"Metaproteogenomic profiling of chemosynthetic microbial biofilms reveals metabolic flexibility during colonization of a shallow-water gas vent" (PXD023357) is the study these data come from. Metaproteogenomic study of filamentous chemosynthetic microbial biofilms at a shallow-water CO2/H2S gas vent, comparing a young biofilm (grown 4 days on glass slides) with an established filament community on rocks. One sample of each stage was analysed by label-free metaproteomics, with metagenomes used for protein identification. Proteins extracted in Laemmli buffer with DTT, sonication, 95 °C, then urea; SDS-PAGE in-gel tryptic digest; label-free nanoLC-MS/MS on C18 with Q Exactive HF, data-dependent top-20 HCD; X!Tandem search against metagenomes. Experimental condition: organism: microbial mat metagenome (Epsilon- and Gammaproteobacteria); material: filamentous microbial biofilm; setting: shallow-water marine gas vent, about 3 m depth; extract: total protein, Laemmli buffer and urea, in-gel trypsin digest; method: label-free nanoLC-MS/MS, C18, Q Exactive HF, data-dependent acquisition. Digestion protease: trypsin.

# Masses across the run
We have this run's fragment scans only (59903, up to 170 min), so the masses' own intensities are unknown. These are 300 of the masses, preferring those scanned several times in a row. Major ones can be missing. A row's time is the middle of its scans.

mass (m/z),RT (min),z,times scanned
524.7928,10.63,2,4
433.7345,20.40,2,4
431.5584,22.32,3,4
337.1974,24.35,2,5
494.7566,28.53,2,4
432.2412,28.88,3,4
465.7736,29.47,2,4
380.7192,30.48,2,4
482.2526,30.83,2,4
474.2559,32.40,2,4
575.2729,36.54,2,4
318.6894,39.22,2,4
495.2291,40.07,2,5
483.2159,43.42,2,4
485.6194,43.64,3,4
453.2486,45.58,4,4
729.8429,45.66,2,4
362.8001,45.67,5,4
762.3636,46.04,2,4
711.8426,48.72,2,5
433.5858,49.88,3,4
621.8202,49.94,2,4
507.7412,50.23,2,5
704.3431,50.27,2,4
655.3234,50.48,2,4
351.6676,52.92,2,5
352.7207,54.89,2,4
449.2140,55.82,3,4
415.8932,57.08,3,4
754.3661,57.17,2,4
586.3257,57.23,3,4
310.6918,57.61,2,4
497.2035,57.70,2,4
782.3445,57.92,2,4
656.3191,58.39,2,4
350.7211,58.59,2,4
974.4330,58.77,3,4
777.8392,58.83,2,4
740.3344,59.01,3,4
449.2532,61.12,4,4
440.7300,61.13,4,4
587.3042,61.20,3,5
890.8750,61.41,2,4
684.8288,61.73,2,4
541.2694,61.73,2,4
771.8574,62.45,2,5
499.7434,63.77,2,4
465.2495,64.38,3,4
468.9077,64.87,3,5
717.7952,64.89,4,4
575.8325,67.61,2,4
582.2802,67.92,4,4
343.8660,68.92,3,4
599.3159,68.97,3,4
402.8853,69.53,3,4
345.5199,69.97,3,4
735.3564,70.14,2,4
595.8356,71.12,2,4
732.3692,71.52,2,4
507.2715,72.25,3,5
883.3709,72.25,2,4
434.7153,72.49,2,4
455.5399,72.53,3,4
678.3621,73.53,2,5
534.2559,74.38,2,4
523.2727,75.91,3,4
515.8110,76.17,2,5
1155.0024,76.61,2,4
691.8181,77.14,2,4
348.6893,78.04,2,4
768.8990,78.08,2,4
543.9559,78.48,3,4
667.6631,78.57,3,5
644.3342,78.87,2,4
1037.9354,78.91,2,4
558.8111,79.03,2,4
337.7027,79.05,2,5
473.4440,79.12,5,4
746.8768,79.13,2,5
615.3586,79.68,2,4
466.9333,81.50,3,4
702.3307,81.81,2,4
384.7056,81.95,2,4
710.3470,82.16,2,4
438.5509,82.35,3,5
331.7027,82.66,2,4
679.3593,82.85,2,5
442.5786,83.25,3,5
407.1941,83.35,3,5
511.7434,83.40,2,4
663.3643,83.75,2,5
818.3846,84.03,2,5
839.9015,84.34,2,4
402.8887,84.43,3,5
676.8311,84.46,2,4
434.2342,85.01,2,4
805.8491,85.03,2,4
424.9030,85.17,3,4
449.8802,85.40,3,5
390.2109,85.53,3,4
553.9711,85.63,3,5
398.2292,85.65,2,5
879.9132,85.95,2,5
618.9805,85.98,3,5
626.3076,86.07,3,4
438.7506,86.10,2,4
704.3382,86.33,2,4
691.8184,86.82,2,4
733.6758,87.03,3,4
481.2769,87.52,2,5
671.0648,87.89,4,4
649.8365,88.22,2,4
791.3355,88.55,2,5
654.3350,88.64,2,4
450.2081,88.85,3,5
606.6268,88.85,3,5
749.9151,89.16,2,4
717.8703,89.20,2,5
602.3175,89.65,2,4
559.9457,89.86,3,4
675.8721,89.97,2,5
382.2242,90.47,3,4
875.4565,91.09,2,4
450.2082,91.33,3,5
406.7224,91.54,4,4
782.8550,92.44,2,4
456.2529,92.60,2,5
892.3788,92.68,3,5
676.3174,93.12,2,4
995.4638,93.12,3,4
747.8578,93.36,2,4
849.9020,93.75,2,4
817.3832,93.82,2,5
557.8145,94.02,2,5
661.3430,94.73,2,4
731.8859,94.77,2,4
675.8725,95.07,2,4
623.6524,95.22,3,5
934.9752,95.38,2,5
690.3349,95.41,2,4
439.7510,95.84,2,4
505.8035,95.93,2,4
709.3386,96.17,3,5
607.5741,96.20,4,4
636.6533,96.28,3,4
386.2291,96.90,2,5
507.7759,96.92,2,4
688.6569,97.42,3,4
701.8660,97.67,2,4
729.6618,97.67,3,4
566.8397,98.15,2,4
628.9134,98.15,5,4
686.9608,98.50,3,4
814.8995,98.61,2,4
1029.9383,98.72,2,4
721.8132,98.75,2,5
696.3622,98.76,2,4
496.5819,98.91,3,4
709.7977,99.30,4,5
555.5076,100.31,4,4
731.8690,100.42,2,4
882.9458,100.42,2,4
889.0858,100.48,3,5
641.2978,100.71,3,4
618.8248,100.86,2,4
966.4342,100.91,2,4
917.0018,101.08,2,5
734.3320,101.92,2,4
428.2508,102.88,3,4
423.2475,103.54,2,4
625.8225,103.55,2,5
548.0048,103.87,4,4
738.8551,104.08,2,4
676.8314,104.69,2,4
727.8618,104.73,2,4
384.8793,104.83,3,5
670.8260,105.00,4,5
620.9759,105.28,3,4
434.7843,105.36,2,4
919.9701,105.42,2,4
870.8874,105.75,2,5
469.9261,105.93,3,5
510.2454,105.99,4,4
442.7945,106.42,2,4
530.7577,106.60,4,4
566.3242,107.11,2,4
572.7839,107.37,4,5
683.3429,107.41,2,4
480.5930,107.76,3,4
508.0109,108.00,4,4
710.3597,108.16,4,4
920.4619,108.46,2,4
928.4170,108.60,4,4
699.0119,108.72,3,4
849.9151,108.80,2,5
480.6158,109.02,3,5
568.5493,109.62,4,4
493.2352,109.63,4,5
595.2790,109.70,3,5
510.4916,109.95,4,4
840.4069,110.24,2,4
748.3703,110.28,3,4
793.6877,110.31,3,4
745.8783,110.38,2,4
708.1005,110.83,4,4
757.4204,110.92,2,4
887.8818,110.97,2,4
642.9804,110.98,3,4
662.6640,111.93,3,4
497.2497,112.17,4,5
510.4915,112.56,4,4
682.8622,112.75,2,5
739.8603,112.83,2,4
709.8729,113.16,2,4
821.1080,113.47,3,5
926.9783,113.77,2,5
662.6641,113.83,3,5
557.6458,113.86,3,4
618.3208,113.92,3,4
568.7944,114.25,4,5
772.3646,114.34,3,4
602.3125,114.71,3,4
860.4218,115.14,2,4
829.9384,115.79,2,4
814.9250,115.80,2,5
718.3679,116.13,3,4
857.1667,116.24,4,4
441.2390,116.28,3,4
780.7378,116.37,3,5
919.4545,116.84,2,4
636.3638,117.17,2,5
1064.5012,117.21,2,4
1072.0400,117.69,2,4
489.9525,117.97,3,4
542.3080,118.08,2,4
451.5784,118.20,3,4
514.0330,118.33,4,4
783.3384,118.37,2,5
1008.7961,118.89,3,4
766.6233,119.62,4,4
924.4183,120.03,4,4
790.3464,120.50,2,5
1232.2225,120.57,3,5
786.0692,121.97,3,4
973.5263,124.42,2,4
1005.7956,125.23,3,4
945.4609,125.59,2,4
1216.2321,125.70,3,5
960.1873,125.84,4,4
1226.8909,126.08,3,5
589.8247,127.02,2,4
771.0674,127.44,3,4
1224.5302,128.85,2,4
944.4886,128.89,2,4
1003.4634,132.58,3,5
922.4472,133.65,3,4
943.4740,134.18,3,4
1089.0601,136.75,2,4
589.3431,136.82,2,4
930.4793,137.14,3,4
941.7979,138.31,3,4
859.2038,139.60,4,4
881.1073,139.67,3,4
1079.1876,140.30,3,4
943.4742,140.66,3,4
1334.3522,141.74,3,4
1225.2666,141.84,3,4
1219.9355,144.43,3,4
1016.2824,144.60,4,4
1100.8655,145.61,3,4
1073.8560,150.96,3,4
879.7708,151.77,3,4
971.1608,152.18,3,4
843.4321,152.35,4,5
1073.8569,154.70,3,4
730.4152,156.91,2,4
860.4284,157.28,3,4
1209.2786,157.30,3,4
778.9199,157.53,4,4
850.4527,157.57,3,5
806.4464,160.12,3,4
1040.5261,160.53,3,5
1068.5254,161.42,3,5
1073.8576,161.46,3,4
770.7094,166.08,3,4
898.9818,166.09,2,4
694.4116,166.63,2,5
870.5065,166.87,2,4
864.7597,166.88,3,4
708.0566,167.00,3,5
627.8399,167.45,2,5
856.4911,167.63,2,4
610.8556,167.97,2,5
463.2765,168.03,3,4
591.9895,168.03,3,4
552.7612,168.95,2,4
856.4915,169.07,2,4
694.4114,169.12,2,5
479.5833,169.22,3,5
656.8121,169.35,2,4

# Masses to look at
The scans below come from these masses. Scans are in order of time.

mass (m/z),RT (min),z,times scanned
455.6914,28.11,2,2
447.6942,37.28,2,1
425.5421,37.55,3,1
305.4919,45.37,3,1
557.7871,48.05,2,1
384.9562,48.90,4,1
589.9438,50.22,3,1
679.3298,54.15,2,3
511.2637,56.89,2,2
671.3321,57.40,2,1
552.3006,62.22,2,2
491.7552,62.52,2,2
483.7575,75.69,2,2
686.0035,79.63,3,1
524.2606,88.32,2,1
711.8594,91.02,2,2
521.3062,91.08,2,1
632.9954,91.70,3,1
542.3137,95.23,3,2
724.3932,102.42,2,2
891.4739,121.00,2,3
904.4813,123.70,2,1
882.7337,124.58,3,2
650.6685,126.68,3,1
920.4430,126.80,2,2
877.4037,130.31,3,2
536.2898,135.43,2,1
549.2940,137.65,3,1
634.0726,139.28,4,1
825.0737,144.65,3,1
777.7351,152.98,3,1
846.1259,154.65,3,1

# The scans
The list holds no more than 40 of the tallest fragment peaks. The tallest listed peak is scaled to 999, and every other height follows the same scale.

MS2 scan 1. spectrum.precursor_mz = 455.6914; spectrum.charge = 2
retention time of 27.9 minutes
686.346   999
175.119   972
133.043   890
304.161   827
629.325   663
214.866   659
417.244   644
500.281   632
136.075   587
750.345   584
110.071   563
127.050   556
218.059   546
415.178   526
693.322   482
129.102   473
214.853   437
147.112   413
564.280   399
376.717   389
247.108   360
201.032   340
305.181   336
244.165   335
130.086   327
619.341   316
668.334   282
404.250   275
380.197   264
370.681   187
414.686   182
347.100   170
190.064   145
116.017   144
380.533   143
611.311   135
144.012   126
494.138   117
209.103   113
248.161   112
Labelled peaks:
175.12: y1 +R
304.16: y2 +E
417.24: y3 +I
564.28: y4 +M(ox)
693.32: y5 +E
750.35: y6 +G
218.06: b2 +C(cam)G
347.10: b3 +E
494.14: b4 +M(ox)
500.28: y4-CH4SO
629.33: y5-CH4SO
686.35: y6-CH4SO
133.04: a1
190.06: a2
Top candidate: C(cam)GEM(ox)IER
Confidence in the match: high, 99%
Not ruled out: none in contention

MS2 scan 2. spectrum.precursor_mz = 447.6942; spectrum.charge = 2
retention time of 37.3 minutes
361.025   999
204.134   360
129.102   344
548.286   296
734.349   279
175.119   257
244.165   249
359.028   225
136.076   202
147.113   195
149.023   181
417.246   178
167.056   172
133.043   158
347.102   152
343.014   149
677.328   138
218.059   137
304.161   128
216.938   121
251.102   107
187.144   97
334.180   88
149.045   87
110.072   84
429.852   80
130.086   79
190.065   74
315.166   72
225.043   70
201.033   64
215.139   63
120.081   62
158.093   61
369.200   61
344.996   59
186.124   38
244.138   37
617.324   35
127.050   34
Against scan 1, this peptide measures about 15.99 Da lighter. Recurring here: that scan's b2, b3, y1, y2 and y3. Moved by the same mass: scan 1's y4 to 548.29, y5 to 677.33, y6 to 734.35.
Labelled peaks:
175.12: y1 +R
304.16: y2 +E
417.25: y3 +I
548.29: y4 +M
677.33: y5 +E
734.35: y6 +G
218.06: b2 +C(cam)G
347.10: b3 +E
158.09: y1-NH3
133.04: a1
190.07: a2
Top candidate: C(cam)GEMIER
Confidence in the match: high, 99%
Not ruled out: none in contention

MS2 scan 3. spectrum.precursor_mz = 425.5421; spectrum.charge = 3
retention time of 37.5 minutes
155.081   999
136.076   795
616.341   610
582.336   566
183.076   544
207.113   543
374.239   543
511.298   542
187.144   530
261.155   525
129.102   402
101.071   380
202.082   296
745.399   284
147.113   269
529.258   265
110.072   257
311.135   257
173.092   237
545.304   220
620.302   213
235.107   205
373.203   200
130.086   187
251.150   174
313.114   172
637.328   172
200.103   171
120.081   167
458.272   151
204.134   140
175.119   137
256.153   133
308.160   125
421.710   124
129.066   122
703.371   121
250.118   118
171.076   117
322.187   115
Labelled peaks:
147.11: y1 +K
204.13: y2 +G
261.16: y3 +G
374.24: y4 +L
511.30: y5 +H
256.15: y5++
582.34: y6 +A
745.40: y7 +Y
373.20: y7++
129.10: y1-H2O
130.09: y1-NH3
421.71: y8-NH3++
529.26: y10-NH3++
183.08: b2-H2O
311.14: b3-H2O
173.09: a2
200.10: internal AQ
202.08: internal SN
207.11: internal YA-CO
235.11: internal YA
251.15: internal HL
322.19: internal AHL
101.07: imm. Q
110.07: imm. H
136.08: imm. Y
Top candidate: EAQSNYAHLGGK
Confidence in the match: high, 99%
Not ruled out: none in contention

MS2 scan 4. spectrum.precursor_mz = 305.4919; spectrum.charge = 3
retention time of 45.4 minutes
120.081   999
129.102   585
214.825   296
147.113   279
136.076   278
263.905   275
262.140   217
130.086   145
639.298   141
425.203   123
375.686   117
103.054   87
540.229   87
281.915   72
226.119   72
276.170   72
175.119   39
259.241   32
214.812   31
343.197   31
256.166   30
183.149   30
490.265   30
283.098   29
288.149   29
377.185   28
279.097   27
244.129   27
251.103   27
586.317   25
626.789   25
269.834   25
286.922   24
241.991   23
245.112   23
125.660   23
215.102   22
Labelled peaks:
147.11: y1 +K
262.14: y2 +D
425.20: y3 +Y
639.30: y5 +DV
276.17: b2 +KF
490.27: b4 +DV
129.10: y1-H2O
130.09: y1-NH3
244.13: y2-H2O
245.11: y2-NH3
215.10: internal DV
251.10: internal YD-CO
279.10: internal YD
120.08: imm. F
136.08: imm. Y
Top candidate: KFDVYDK
Confidence in the match: fairly high, 95%
Not ruled out: none in contention

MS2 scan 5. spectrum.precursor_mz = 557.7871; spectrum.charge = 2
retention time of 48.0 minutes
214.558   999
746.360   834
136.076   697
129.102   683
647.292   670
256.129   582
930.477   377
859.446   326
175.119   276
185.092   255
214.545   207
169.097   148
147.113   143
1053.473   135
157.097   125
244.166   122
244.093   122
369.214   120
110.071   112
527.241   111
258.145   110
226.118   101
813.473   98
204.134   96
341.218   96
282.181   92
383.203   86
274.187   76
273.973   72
Labelled peaks:
175.12: y1 +R
647.29: y5
746.36: y6 +V
859.45: y7 +L
930.48: y8 +A
185.09: b2 +SP
256.13: b3 +A
369.21: b4 +L
383.20: y3-NH3
157.10: a2
341.22: a4
169.10: internal PA
226.12: internal PQ
282.18: internal PAL
Top candidate: SPALVSC(cam)PQR
Confidence in the match: high, 99%
Not ruled out: none in contention

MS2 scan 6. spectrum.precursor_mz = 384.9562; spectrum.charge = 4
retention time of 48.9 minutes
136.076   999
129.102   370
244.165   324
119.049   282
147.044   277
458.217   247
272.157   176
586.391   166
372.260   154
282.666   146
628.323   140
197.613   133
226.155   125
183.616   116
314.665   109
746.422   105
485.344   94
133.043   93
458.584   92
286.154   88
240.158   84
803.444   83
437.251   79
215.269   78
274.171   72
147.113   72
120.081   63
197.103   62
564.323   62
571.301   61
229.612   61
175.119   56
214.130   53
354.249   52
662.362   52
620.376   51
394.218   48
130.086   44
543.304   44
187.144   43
Labelled peaks:
147.11: y1 +K
244.17: y2 +P
372.26: y3 +K
485.34: y4 +I
586.39: y5 +T
746.42: y6 +C(cam)
803.44: y7 +G
458.58: y12+++
129.10: y1-H2O
130.09: y1-NH3
226.16: y2-H2O
354.25: y3-H2O
458.22: internal GRPM(ox)
133.04: imm. C(cam)
136.08: imm. Y
Top candidate: YGRPM(ox)LGC(cam)TIKPK
Confidence in the match: high, 99%
Not ruled out: none in contention

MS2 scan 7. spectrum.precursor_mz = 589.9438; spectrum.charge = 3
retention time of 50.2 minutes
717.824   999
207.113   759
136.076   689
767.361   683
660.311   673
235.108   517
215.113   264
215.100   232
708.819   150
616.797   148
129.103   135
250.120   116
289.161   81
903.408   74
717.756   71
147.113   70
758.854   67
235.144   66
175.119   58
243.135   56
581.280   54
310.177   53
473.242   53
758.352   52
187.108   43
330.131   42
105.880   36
Labelled peaks:
175.12: y1 +R
289.16: y2 +N
473.24: y7++
581.28: y9++ +SE
616.80: y10++ +A
660.31: y11++ +S
717.82: y12++ +D
767.36: y13++ +V
235.11: b2 +AY
708.82: y12-H2O++
758.35: y13-H2O++
758.85: y13-NH3++
207.11: a2
243.14: internal EI
136.08: imm. Y
Top candidate: AYVDSASEEEIRENR
Confidence in the match: high, 99%
Not ruled out: none in contention

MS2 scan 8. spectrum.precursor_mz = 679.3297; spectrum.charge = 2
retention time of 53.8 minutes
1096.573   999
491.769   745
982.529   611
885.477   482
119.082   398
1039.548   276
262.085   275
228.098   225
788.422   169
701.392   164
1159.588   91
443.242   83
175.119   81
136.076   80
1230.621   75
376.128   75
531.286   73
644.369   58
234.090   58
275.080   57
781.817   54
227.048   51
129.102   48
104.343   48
Labelled peaks:
175.12: y1 +R
531.29: y4 +QVE
644.37: y5 +I
701.39: y6 +G
885.48: y8 +P(ox)A
443.24: y8++
982.53: y9 +P
491.77: y9++
1039.55: y10 +G
1096.57: y11 +G
262.09: b2 +TC(cam)
376.13: b4 +GG
234.09: a2
275.08: internal C(cam)GG
Top candidate: TC(cam)GGPP(ox)AGIQVER
Confidence in the match: low, 55%
Not ruled out: none of these - low, 45%

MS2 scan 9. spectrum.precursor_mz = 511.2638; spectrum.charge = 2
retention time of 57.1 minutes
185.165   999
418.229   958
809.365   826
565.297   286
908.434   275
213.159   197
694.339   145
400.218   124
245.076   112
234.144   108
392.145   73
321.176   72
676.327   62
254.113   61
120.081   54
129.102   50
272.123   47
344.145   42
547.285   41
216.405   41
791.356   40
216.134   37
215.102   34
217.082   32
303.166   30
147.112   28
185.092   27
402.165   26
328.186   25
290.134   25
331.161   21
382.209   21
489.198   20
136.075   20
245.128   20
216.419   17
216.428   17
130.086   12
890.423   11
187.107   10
Labelled peaks:
147.11: y1 +K
234.14: y2 +S
321.18: y3 +S
418.23: y4 +P
565.30: y5 +F
694.34: y6 +E
809.37: y7 +D
908.43: y8 +V
213.16: b2 +IV
328.19: b3 +D
129.10: y1-H2O
130.09: y1-NH3
216.13: y2-H2O
303.17: y3-H2O
400.22: y4-H2O
547.29: y5-H2O
676.33: y6-H2O
791.36: y7-H2O
890.42: y8-H2O
185.17: a2
185.09: internal PS
187.11: internal VD-CO
215.10: internal VD
217.08: internal DE-CO
245.08: internal DE
245.13: internal FP
254.11: internal PSS-H2O
272.12: internal PSS
344.15: internal VDE
392.15: internal DEF
489.20: internal DEFP
120.08: imm. F
Top candidate: IVDEFPSSK
Confidence in the match: high, 99%
Not ruled out: none in contention

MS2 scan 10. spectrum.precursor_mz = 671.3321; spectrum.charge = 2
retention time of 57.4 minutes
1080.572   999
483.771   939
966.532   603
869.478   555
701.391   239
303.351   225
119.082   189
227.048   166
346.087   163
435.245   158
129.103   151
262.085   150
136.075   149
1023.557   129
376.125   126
Labelled peaks:
701.39: y6
869.48: y8 +PA
435.25: y8++
966.53: y9 +P
483.77: y9++
1023.56: y10 +G
1080.57: y11 +G
262.09: b2 +TC(cam)
376.13: b4 +GG
Top candidate: TC(cam)GGPPAGIQVER
Confidence in the match: fairly high, 90%
Not ruled out: none in contention

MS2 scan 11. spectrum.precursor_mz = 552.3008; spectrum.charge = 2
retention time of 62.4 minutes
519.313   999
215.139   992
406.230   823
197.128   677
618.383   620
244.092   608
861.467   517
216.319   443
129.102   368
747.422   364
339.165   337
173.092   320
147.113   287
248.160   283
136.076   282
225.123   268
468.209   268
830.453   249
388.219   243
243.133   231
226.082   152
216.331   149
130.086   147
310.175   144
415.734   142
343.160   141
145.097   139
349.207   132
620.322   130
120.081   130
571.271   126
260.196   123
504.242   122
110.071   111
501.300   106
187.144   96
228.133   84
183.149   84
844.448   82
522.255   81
Labelled peaks:
147.11: y1 +K
248.16: y2 +T
349.21: y3 +T
406.23: y4 +G
519.31: y5 +L
618.38: y6 +V
747.42: y7 +E
861.47: y8 +N
243.13: b2 +EL
129.10: y1-H2O
130.09: y1-NH3
388.22: y4-H2O
501.30: y5-H2O
844.45: y8-NH3
225.12: b2-H2O
339.17: b3-H2O
468.21: b4-H2O
215.14: a2
226.08: internal NE-H2O
228.13: internal LN
244.09: internal NE
343.16: internal NEV
Top candidate: ELNEVLGTTK
Confidence in the match: high, 99%
Not ruled out: none in contention

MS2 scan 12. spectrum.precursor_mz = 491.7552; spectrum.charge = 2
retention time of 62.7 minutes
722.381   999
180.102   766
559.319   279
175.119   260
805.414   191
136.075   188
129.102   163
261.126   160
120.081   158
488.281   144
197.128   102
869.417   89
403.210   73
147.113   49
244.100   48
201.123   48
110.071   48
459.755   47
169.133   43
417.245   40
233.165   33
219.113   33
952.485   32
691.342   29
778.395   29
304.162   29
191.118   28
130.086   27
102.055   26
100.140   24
Labelled peaks:
175.12: y1 +R
304.16: y2 +E
417.25: y3 +L
488.28: y4 +A
559.32: y5 +A
722.38: y6 +Y
869.42: y7 +M(ox)
261.13: b2 +IM(ox)
805.41: y7-CH4SO
197.13: b2-CH4SO
459.76: parent-CH4SO++
102.06: imm. E
136.08: imm. Y
Top candidate: IM(ox)YAALER
Confidence in the match: high, 99%
Not ruled out: none in contention

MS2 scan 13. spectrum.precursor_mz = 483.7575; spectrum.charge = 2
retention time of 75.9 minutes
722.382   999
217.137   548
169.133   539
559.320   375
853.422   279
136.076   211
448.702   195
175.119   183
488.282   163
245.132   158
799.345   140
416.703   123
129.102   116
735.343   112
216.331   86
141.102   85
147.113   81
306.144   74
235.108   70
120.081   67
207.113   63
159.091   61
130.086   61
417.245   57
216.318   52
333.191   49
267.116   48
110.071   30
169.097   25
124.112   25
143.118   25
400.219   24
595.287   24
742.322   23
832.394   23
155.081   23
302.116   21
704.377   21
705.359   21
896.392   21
Compared with scan 12, this peptide measures about 16.00 Da lighter. The peaks in common include scan 12's y1, y3, y4, y5 and y6. Moved by the same mass: that scan's b2 to 245.13, y7 to 853.42.
Labelled peaks:
175.12: y1 +R
417.25: y3 +LE
488.28: y4 +A
559.32: y5 +A
722.38: y6 +Y
853.42: y7 +M
245.13: b2 +IM
400.22: y3-NH3
704.38: y6-H2O
705.36: y6-NH3
217.14: a2
207.11: internal YA-CO
235.11: internal YA
306.14: internal YAA
136.08: imm. Y
Top candidate: IMYAALER
Confidence in the match: high, 99%
Not ruled out: none in contention

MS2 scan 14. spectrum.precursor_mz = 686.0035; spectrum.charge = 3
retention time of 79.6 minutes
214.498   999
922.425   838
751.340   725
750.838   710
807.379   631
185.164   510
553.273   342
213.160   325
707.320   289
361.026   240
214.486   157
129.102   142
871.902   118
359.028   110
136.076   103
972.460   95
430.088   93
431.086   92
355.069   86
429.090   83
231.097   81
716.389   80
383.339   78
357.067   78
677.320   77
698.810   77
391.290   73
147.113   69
Labelled peaks:
553.27: y5
707.32: y12++
750.84: y13++ +S
807.38: y14++ +I
871.90: y15++ +E
922.43: y16++ +T
213.16: b2 +LV
698.81: y12-NH3++
185.16: a2
231.10: internal TE
136.08: imm. Y
751.34: y13++ isotope
Top candidate: LVTEISPEYAERN(deam)GGYTR
Confidence in the match: fairly high, 85%
Not ruled out: none of these - very low, 15%

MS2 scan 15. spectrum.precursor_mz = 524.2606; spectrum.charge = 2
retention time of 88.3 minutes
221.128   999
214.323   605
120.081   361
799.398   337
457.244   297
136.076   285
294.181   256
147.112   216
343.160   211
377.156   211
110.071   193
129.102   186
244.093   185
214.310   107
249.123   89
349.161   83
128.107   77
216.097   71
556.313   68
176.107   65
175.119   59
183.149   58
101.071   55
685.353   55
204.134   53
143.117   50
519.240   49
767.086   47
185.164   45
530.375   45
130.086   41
Labelled peaks:
147.11: y1 +K
294.18: y2 +F
457.24: y3 +Y
556.31: y4 +V
685.35: y5 +E
799.40: y6 +N
249.12: b2 +TF
129.10: y1-H2O
130.09: y1-NH3
221.13: a2
216.10: internal NE-CO
244.09: internal NE
343.16: internal NEV
120.08: imm. F
136.08: imm. Y
Top candidate: TFNEVYFK
Confidence in the match: high, 99%
Not ruled out: none in contention

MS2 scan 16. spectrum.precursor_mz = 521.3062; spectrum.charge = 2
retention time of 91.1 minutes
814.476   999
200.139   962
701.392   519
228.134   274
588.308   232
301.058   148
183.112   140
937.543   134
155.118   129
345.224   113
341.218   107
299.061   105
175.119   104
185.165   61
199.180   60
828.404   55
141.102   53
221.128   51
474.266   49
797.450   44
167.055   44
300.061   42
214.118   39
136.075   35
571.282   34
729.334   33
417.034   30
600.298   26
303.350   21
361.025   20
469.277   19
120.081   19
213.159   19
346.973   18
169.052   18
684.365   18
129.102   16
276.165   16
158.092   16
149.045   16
Labelled peaks:
175.12: y1 +R
345.22: y3 +GI
474.27: y4 +E
588.31: y5 +N
701.39: y6 +L
814.48: y7 +L
228.13: b2 +NI
341.22: b3 +L
158.09: y1-NH3
571.28: y5-NH3
684.37: y6-NH3
797.45: y7-NH3
200.14: a2
Top candidate: NILLNEGIR
Confidence in the match: medium, 70%
Not ruled out: NLLLNEGIR - very low, 25%

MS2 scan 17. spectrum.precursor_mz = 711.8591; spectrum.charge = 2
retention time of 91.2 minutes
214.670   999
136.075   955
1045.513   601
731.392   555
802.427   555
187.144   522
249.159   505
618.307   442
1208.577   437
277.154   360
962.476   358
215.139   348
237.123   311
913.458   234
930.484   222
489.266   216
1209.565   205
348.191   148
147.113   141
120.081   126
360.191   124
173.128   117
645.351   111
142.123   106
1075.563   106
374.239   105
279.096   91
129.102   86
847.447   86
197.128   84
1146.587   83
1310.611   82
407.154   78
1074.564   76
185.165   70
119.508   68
Labelled peaks:
147.11: y1 +K
374.24: y3 +NI
489.27: y4 +D
618.31: y5 +E
731.39: y6 +L
802.43: y7 +A
930.48: y8 +Q
1045.51: y9 +D
1208.58: y10 +Y
215.14: b2 +LT
129.10: y1-H2O
913.46: y8-NH3
197.13: b2-H2O
360.19: b3-H2O
187.14: a2
279.10: internal YD
407.15: internal YDQ
136.08: imm. Y
Top candidate: LTYDQALEDNIK
Confidence in the match: high, 99%
Not ruled out: none in contention

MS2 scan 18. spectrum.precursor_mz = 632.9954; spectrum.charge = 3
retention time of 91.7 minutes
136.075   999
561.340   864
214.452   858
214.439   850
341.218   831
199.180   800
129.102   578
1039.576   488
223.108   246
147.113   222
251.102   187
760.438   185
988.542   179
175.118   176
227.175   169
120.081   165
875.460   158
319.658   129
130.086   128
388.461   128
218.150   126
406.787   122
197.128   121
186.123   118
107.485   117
Labelled peaks:
147.11: y1 +K
218.15: y2 +A
561.34: y5 +PVF
760.44: y7 +AQ
875.46: y8 +D
988.54: y9 +L
251.10: b2 +YS
129.10: y1-H2O
130.09: y1-NH3
223.11: a2
120.08: imm. F
136.08: imm. Y
Top candidate: YSTAGKDSVLDAQPVFAK
Confidence in the match: fairly high, 90%
Not ruled out: none in contention

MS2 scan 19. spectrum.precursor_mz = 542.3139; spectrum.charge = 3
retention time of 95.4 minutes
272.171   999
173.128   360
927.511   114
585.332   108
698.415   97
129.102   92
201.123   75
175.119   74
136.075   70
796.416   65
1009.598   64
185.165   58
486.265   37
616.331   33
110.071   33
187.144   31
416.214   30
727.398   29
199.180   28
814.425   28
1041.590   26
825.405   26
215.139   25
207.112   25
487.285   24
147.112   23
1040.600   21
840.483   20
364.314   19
Labelled peaks:
175.12: y1 +R
272.17: y2 +P
486.27: y4 +VD
585.33: y5 +V
698.42: y6 +I
1009.60: y9 +PTI
201.12: b2 +SI
487.29: b5 +TGK
616.33: b6 +E
814.43: b8 +PT
927.51: b9 +I
1040.60: b10 +I
796.42: b8-H2O
173.13: a2
187.14: internal IT-CO
215.14: internal IT
416.21: internal TGKE
Top candidate: SITGKEPTIIVVDPR
Confidence in the match: high, 99%
Not ruled out: none in contention

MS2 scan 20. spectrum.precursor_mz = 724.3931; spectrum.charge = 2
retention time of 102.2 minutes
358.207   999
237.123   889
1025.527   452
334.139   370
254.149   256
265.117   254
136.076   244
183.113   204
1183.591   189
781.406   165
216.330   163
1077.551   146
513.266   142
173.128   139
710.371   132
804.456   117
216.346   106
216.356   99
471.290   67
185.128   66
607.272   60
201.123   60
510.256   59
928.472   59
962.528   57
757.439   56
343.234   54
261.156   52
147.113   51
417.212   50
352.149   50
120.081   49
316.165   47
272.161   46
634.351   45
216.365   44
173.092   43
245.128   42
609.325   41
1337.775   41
Labelled peaks:
147.11: y1 +K
261.16: y3 +GG
358.21: y4 +P
471.29: y5 +I
634.35: y6 +Y
804.46: y8 +GL
962.53: y10 +SA
1077.55: y11 +D
201.12: b2 +VT
272.16: b3 +A
183.11: b2-H2O
254.15: b3-H2O
173.13: a2
173.09: internal TA
136.08: imm. Y
Top candidate: VTAVDSAGLYIPGGK
Confidence in the match: high, 99%
Not ruled out: none in contention

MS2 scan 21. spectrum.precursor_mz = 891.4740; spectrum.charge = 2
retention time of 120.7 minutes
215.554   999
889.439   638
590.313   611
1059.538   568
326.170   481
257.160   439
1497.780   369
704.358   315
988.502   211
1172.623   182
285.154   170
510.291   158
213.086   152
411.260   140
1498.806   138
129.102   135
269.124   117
Labelled peaks:
590.31: y6
704.36: y7 +N
889.44: y9 +GQ
988.50: y10 +V
1059.54: y11 +A
1172.62: y12 +I
1497.78: y15 +PDL
285.15: b4
129.10: y1-H2O
257.16: a4
213.09: internal PD
326.17: internal IPD
510.29: internal PDLIA
Top candidate: GGGIPDLIAVGQNPSGTTK
Confidence in the match: fairly high, 90%
Not ruled out: none in contention

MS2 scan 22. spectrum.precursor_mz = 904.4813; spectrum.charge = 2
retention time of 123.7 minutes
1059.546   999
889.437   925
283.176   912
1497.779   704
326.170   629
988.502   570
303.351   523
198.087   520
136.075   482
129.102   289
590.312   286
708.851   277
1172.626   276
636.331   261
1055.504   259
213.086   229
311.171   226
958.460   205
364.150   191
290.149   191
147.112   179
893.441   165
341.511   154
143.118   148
Labelled peaks:
147.11: y1 +K
590.31: y6
889.44: y9 +GQN
988.50: y10 +V
1059.55: y11 +A
1172.63: y12 +I
1497.78: y15 +PDL
198.09: b3 +(+26)-GGG
311.17: b4 +I
636.33: b7 +PDL
129.10: y1-H2O
283.18: a4
213.09: internal PD
326.17: internal IPD
Top candidate: (+26)-GGGIPDLIAVGQNPSGTTK
Confidence in the match: very low, 35%
Not ruled out: none of these - medium, 65%

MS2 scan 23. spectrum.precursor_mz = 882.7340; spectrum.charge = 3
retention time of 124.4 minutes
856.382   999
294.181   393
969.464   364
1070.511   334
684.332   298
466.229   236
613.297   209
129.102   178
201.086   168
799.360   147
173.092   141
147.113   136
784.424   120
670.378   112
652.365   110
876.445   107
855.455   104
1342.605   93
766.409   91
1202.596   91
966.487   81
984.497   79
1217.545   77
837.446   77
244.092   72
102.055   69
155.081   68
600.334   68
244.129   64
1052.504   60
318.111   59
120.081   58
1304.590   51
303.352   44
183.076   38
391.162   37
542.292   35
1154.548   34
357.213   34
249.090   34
Labelled peaks:
147.11: y1 +K
294.18: y2 +F
466.23: y4 +GD
613.30: y5 +F
684.33: y6 +A
799.36: y7 +D
856.38: y8 +G
969.46: y9 +L
1070.51: y10 +T
1217.55: y11 +M(ox)
1304.59: y12 +S
201.09: b2 +EA
670.38: b6
784.42: b7 +N
855.46: b8 +A
984.50: b9 +E
1342.61: b12 +QDD
129.10: y1-H2O
1052.50: y10-H2O
183.08: b2-H2O
652.37: b6-H2O
766.41: b7-H2O
837.45: b8-H2O
966.49: b9-H2O
102.06: a1
173.09: a2
244.09: internal QD
244.13: internal DK
249.09: internal M(ox)T
357.21: internal LDK
391.16: internal GDAF
120.08: imm. F
Top candidate: EALDKLNAEQDDSM(ox)TLGDAFGDFK
Confidence in the match: high, 99%
Not ruled out: none in contention

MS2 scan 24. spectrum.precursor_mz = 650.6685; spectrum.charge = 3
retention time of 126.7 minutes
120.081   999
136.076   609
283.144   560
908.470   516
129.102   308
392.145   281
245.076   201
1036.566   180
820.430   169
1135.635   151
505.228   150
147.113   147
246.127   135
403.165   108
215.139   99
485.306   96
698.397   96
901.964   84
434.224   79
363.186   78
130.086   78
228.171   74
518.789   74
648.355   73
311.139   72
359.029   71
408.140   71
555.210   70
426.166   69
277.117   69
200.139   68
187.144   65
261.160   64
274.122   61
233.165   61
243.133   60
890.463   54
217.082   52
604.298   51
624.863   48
Labelled peaks:
147.11: y1 +K
434.22: y4 +TS(fo)A
648.36: y6 +TI
908.47: y8 +PY
1036.57: y9 +K
518.79: y9++
1135.64: y10 +V
624.86: y11++ +I
698.40: y12++ +F
820.43: y14++ +DE
901.96: y15++ +Y
311.14: b2 +FY
426.17: b3 +D
555.21: b4 +E
129.10: y1-H2O
130.09: y1-NH3
200.14: y2-H2O
890.46: y8-H2O
283.14: a2
187.14: internal TI-CO
215.14: internal TI
217.08: internal TS(fo)
228.17: internal VK
233.17: internal FI-CO
245.08: internal DE
261.16: internal FI
277.12: internal EF
392.15: internal DEF
408.14: internal YDE
505.23: internal DEFI
120.08: imm. F
136.08: imm. Y
Top candidate: FYDEFIVKPYTITS(fo)AK
Confidence in the match: low, 45%
Not ruled out: FYDEFIVKPYTIT(fo)SAK - low, 40%; none of these - very low, 15%

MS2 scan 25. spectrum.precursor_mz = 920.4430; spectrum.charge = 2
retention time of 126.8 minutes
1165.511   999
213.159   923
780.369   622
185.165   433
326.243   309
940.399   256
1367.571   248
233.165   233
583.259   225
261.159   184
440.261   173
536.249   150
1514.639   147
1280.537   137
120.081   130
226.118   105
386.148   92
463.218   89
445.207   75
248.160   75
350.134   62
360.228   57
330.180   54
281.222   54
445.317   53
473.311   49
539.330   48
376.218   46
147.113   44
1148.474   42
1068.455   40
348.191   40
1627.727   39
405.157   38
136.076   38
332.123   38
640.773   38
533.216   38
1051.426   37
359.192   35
Labelled peaks: none
Top candidate: not identified

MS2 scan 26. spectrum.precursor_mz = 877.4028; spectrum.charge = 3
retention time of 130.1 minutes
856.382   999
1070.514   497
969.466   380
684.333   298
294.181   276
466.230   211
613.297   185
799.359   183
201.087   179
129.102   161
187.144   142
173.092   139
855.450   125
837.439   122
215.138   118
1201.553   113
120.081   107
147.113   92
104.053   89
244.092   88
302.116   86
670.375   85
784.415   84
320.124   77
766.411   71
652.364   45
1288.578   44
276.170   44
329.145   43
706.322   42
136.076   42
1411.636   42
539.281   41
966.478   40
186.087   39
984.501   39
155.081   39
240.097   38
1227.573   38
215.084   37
Against scan 23, the neutral mass is about 15.99 Da lighter. Shared peaks include scan 23's y2, y4, y5, y6, y7, y8, y9 and y10. Shifted by that mass: scan 23's y11 to 1201.55, y12 to 1288.58.
Labelled peaks:
147.11: y1 +K
294.18: y2 +F
466.23: y4 +GD
613.30: y5 +F
684.33: y6 +A
799.36: y7 +D
856.38: y8 +G
969.47: y9 +L
1070.51: y10 +T
1201.55: y11 +M
1288.58: y12 +S
201.09: b2 +EA
670.38: b6
784.42: b7 +N
855.45: b8 +A
984.50: b9 +E
1227.57: b11 +QD
129.10: y1-H2O
276.17: y2-H2O
539.28: b5-H2O
652.36: b6-H2O
766.41: b7-H2O
837.44: b8-H2O
966.48: b9-H2O
1411.64: b13-H2O
706.32: b13-H2O++
173.09: a2
186.09: internal NA
187.14: internal TL-CO
215.14: internal TL
244.09: internal QD
302.12: internal SMT-H2O
320.12: internal SMT
329.15: internal AEQ
104.05: imm. M
120.08: imm. F
Top candidate: EALDKLNAEQDDSMTLGDAFGDFK
Confidence in the match: high, 99%
Not ruled out: none in contention

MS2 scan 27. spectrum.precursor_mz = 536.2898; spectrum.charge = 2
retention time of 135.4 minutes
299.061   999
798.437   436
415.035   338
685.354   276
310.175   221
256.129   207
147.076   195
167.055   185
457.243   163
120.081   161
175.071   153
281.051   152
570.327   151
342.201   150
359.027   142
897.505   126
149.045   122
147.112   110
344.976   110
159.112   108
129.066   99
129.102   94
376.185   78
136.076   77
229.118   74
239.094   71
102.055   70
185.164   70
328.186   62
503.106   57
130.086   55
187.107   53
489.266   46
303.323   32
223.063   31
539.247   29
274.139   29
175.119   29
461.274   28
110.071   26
Labelled peaks:
147.11: y1 +K
310.18: y2 +Y
457.24: y3 +F
570.33: y4 +L
685.35: y5 +D
798.44: y6 +L
897.51: y7 +V
175.07: b2 +SS
274.14: b3 +V
129.10: y1-H2O
130.09: y1-NH3
256.13: b3-H2O
147.08: a2
159.11: internal SV-CO
187.11: internal SV
229.12: internal LD
328.19: internal VLD
342.20: internal LDL
376.19: internal DLF
489.27: internal LDLF
539.25: internal DLFY
120.08: imm. F
136.08: imm. Y
Top candidate: SSVLDLFYK
Confidence in the match: high, 99%
Not ruled out: none in contention

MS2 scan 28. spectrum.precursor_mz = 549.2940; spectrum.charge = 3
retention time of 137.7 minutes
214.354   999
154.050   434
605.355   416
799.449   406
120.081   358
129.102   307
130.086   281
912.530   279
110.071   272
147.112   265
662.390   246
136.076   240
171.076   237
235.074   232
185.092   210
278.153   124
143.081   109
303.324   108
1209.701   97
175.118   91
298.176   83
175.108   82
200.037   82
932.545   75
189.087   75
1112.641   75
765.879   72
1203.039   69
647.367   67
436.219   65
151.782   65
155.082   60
Labelled peaks:
147.11: y1 +K
278.15: y2 +M
436.22: y4 +SA
662.39: y6 +IL
799.45: y7 +H
912.53: y8 +L
1112.64: y10 +SI
1209.70: y11 +P
605.36: y11++
235.07: b2 +SM(ox)
129.10: y1-H2O
130.09: y1-NH3
647.37: y12-NH3++
171.08: b2-CH4SO
185.09: internal PS
298.18: internal PSI
110.07: imm. H
Top candidate: SM(ox)TTPSILHILSAMK
Confidence in the match: high, 99%
Not ruled out: none in contention

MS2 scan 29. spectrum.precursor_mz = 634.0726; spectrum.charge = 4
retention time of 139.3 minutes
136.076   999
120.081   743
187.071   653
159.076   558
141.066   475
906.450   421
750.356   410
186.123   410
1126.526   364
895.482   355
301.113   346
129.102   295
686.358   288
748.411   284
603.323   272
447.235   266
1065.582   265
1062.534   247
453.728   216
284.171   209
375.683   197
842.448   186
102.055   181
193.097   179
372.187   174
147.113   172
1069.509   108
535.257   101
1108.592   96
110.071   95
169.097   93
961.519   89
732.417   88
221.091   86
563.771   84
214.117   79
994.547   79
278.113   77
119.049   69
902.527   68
Labelled peaks:
147.11: y1 +K
284.17: y2 +H
447.24: y3 +Y
603.32: y5 +GV
750.36: y6 +M(ox)
375.68: y6++
906.45: y8 +GV
453.73: y8++
1069.51: y9 +Y
535.26: y9++
1126.53: y10 +G
563.77: y10++
129.10: y1-H2O
686.36: y6-CH4SO
842.45: y8-CH4SO
1062.53: y10-CH4SO
193.10: internal GY-CO
221.09: internal GY
278.11: internal GYG
110.07: imm. H
120.08: imm. F
136.08: imm. Y
Top candidate: GDNIYLRPFAFLGYGVM(ox)GVYHK
Confidence in the match: fairly high, 90%
Not ruled out: none in contention

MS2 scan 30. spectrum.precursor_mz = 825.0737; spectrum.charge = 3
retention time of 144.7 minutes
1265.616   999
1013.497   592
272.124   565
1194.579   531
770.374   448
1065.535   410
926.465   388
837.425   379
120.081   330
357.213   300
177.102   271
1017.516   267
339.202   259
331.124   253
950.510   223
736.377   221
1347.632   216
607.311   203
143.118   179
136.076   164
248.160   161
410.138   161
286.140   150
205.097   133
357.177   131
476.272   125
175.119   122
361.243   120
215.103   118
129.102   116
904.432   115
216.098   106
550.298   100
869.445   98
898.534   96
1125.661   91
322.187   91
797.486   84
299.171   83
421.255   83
Labelled peaks:
248.16: y2 +TK
361.24: y3 +I
476.27: y4 +D
607.31: y5 +M
770.37: y6 +Y
869.45: y7 +V
926.47: y8 +G
1013.50: y9 +S
205.10: b2 +GF
904.43: b8
1017.52: b9 +I
1347.63: b12 +TND
129.10: y1-H2O
177.10: a2
331.12: internal TND
357.21: internal LSGV
410.14: internal YMD
120.08: imm. F
136.08: imm. Y
Top candidate: GFSTLNHFITNDLSGVYMDITK
Confidence in the match: high, 99%
Not ruled out: none in contention

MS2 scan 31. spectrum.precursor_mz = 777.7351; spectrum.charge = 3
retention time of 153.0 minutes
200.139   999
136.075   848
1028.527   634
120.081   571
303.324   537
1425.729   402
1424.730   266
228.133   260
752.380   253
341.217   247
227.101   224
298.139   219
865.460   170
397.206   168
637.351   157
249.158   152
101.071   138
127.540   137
Labelled peaks:
637.35: y5
752.38: y6 +D
865.46: y7 +I
1028.53: y8 +Y
1424.73: y12
228.13: b2 +NL
341.22: b3 +I
200.14: a2
227.10: internal PE
298.14: internal PEA
397.21: internal PEAV
101.07: imm. Q
120.08: imm. F
136.08: imm. Y
1425.73: y12 isotope
Top candidate: NLIGAFYQPEAVYIDTEFLK
Confidence in the match: fairly high, 90%
Not ruled out: none in contention

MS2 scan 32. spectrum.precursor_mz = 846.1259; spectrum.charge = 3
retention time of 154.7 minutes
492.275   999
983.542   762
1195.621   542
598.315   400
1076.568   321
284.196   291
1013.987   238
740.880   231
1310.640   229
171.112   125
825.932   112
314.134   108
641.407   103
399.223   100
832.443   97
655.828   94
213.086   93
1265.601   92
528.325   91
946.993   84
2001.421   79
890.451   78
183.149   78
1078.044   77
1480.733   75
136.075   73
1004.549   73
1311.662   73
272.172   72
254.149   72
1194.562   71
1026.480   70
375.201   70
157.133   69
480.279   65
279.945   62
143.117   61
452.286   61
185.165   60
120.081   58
Labelled peaks:
272.17: y2 +PR
528.33: y4 +KQ
641.41: y5 +I
983.54: y8 +PNM
492.28: y8++
1195.62: y10 +PD
598.32: y10++
1310.64: y11 +D
655.83: y11++
740.88: y13++ +GI
825.93: y15++ +GI
890.45: y16++ +E
946.99: y17++ +L
171.11: b2 +IG
284.20: b3 +L
480.28: b5-NH3
143.12: a2
213.09: internal DP
375.20: internal NFL
399.22: internal IGID
120.08: imm. F
Top candidate: IGLVNFLEGIGIDPDPNMIKQPR
Confidence in the match: high, 99%
Not ruled out: none in contention

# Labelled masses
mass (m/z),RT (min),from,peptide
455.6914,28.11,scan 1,C(cam)GEM(ox)IER
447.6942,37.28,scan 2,C(cam)GEMIER
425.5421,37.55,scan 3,EAQSNYAHLGGK
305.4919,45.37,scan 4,KFDVYDK
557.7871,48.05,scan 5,SPALVSC(cam)PQR
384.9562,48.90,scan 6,YGRPM(ox)LGC(cam)TIKPK
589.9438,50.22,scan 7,AYVDSASEEEIRENR
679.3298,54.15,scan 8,TC(cam)GGPP(ox)AGIQVER (uncertain)
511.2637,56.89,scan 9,IVDEFPSSK
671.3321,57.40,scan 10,TC(cam)GGPPAGIQVER
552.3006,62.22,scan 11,ELNEVLGTTK
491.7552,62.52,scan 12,IM(ox)YAALER
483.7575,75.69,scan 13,IMYAALER
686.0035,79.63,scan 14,LVTEISPEYAERN(deam)GGYTR
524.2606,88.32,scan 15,TFNEVYFK
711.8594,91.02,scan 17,LTYDQALEDNIK
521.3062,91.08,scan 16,NILLNEGIR (I or L uncertain)
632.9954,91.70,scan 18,YSTAGKDSVLDAQPVFAK
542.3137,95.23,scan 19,SITGKEPTIIVVDPR
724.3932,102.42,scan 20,VTAVDSAGLYIPGGK
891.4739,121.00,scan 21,GGGIPDLIAVGQNPSGTTK
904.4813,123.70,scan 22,(+26)-GGGIPDLIAVGQNPSGTTK (only a guess)
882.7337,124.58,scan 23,EALDKLNAEQDDSM(ox)TLGDAFGDFK
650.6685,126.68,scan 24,FYDEFIVKPYTITS(fo)AK (site uncertain)
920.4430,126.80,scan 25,unlabelled
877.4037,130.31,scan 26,EALDKLNAEQDDSMTLGDAFGDFK
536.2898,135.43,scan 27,SSVLDLFYK
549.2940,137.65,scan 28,SM(ox)TTPSILHILSAMK
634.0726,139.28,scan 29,GDNIYLRPFAFLGYGVM(ox)GVYHK
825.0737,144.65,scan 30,GFSTLNHFITNDLSGVYMDITK
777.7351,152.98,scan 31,NLIGAFYQPEAVYIDTEFLK
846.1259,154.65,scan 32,IGLVNFLEGIGIDPDPNMIKQPR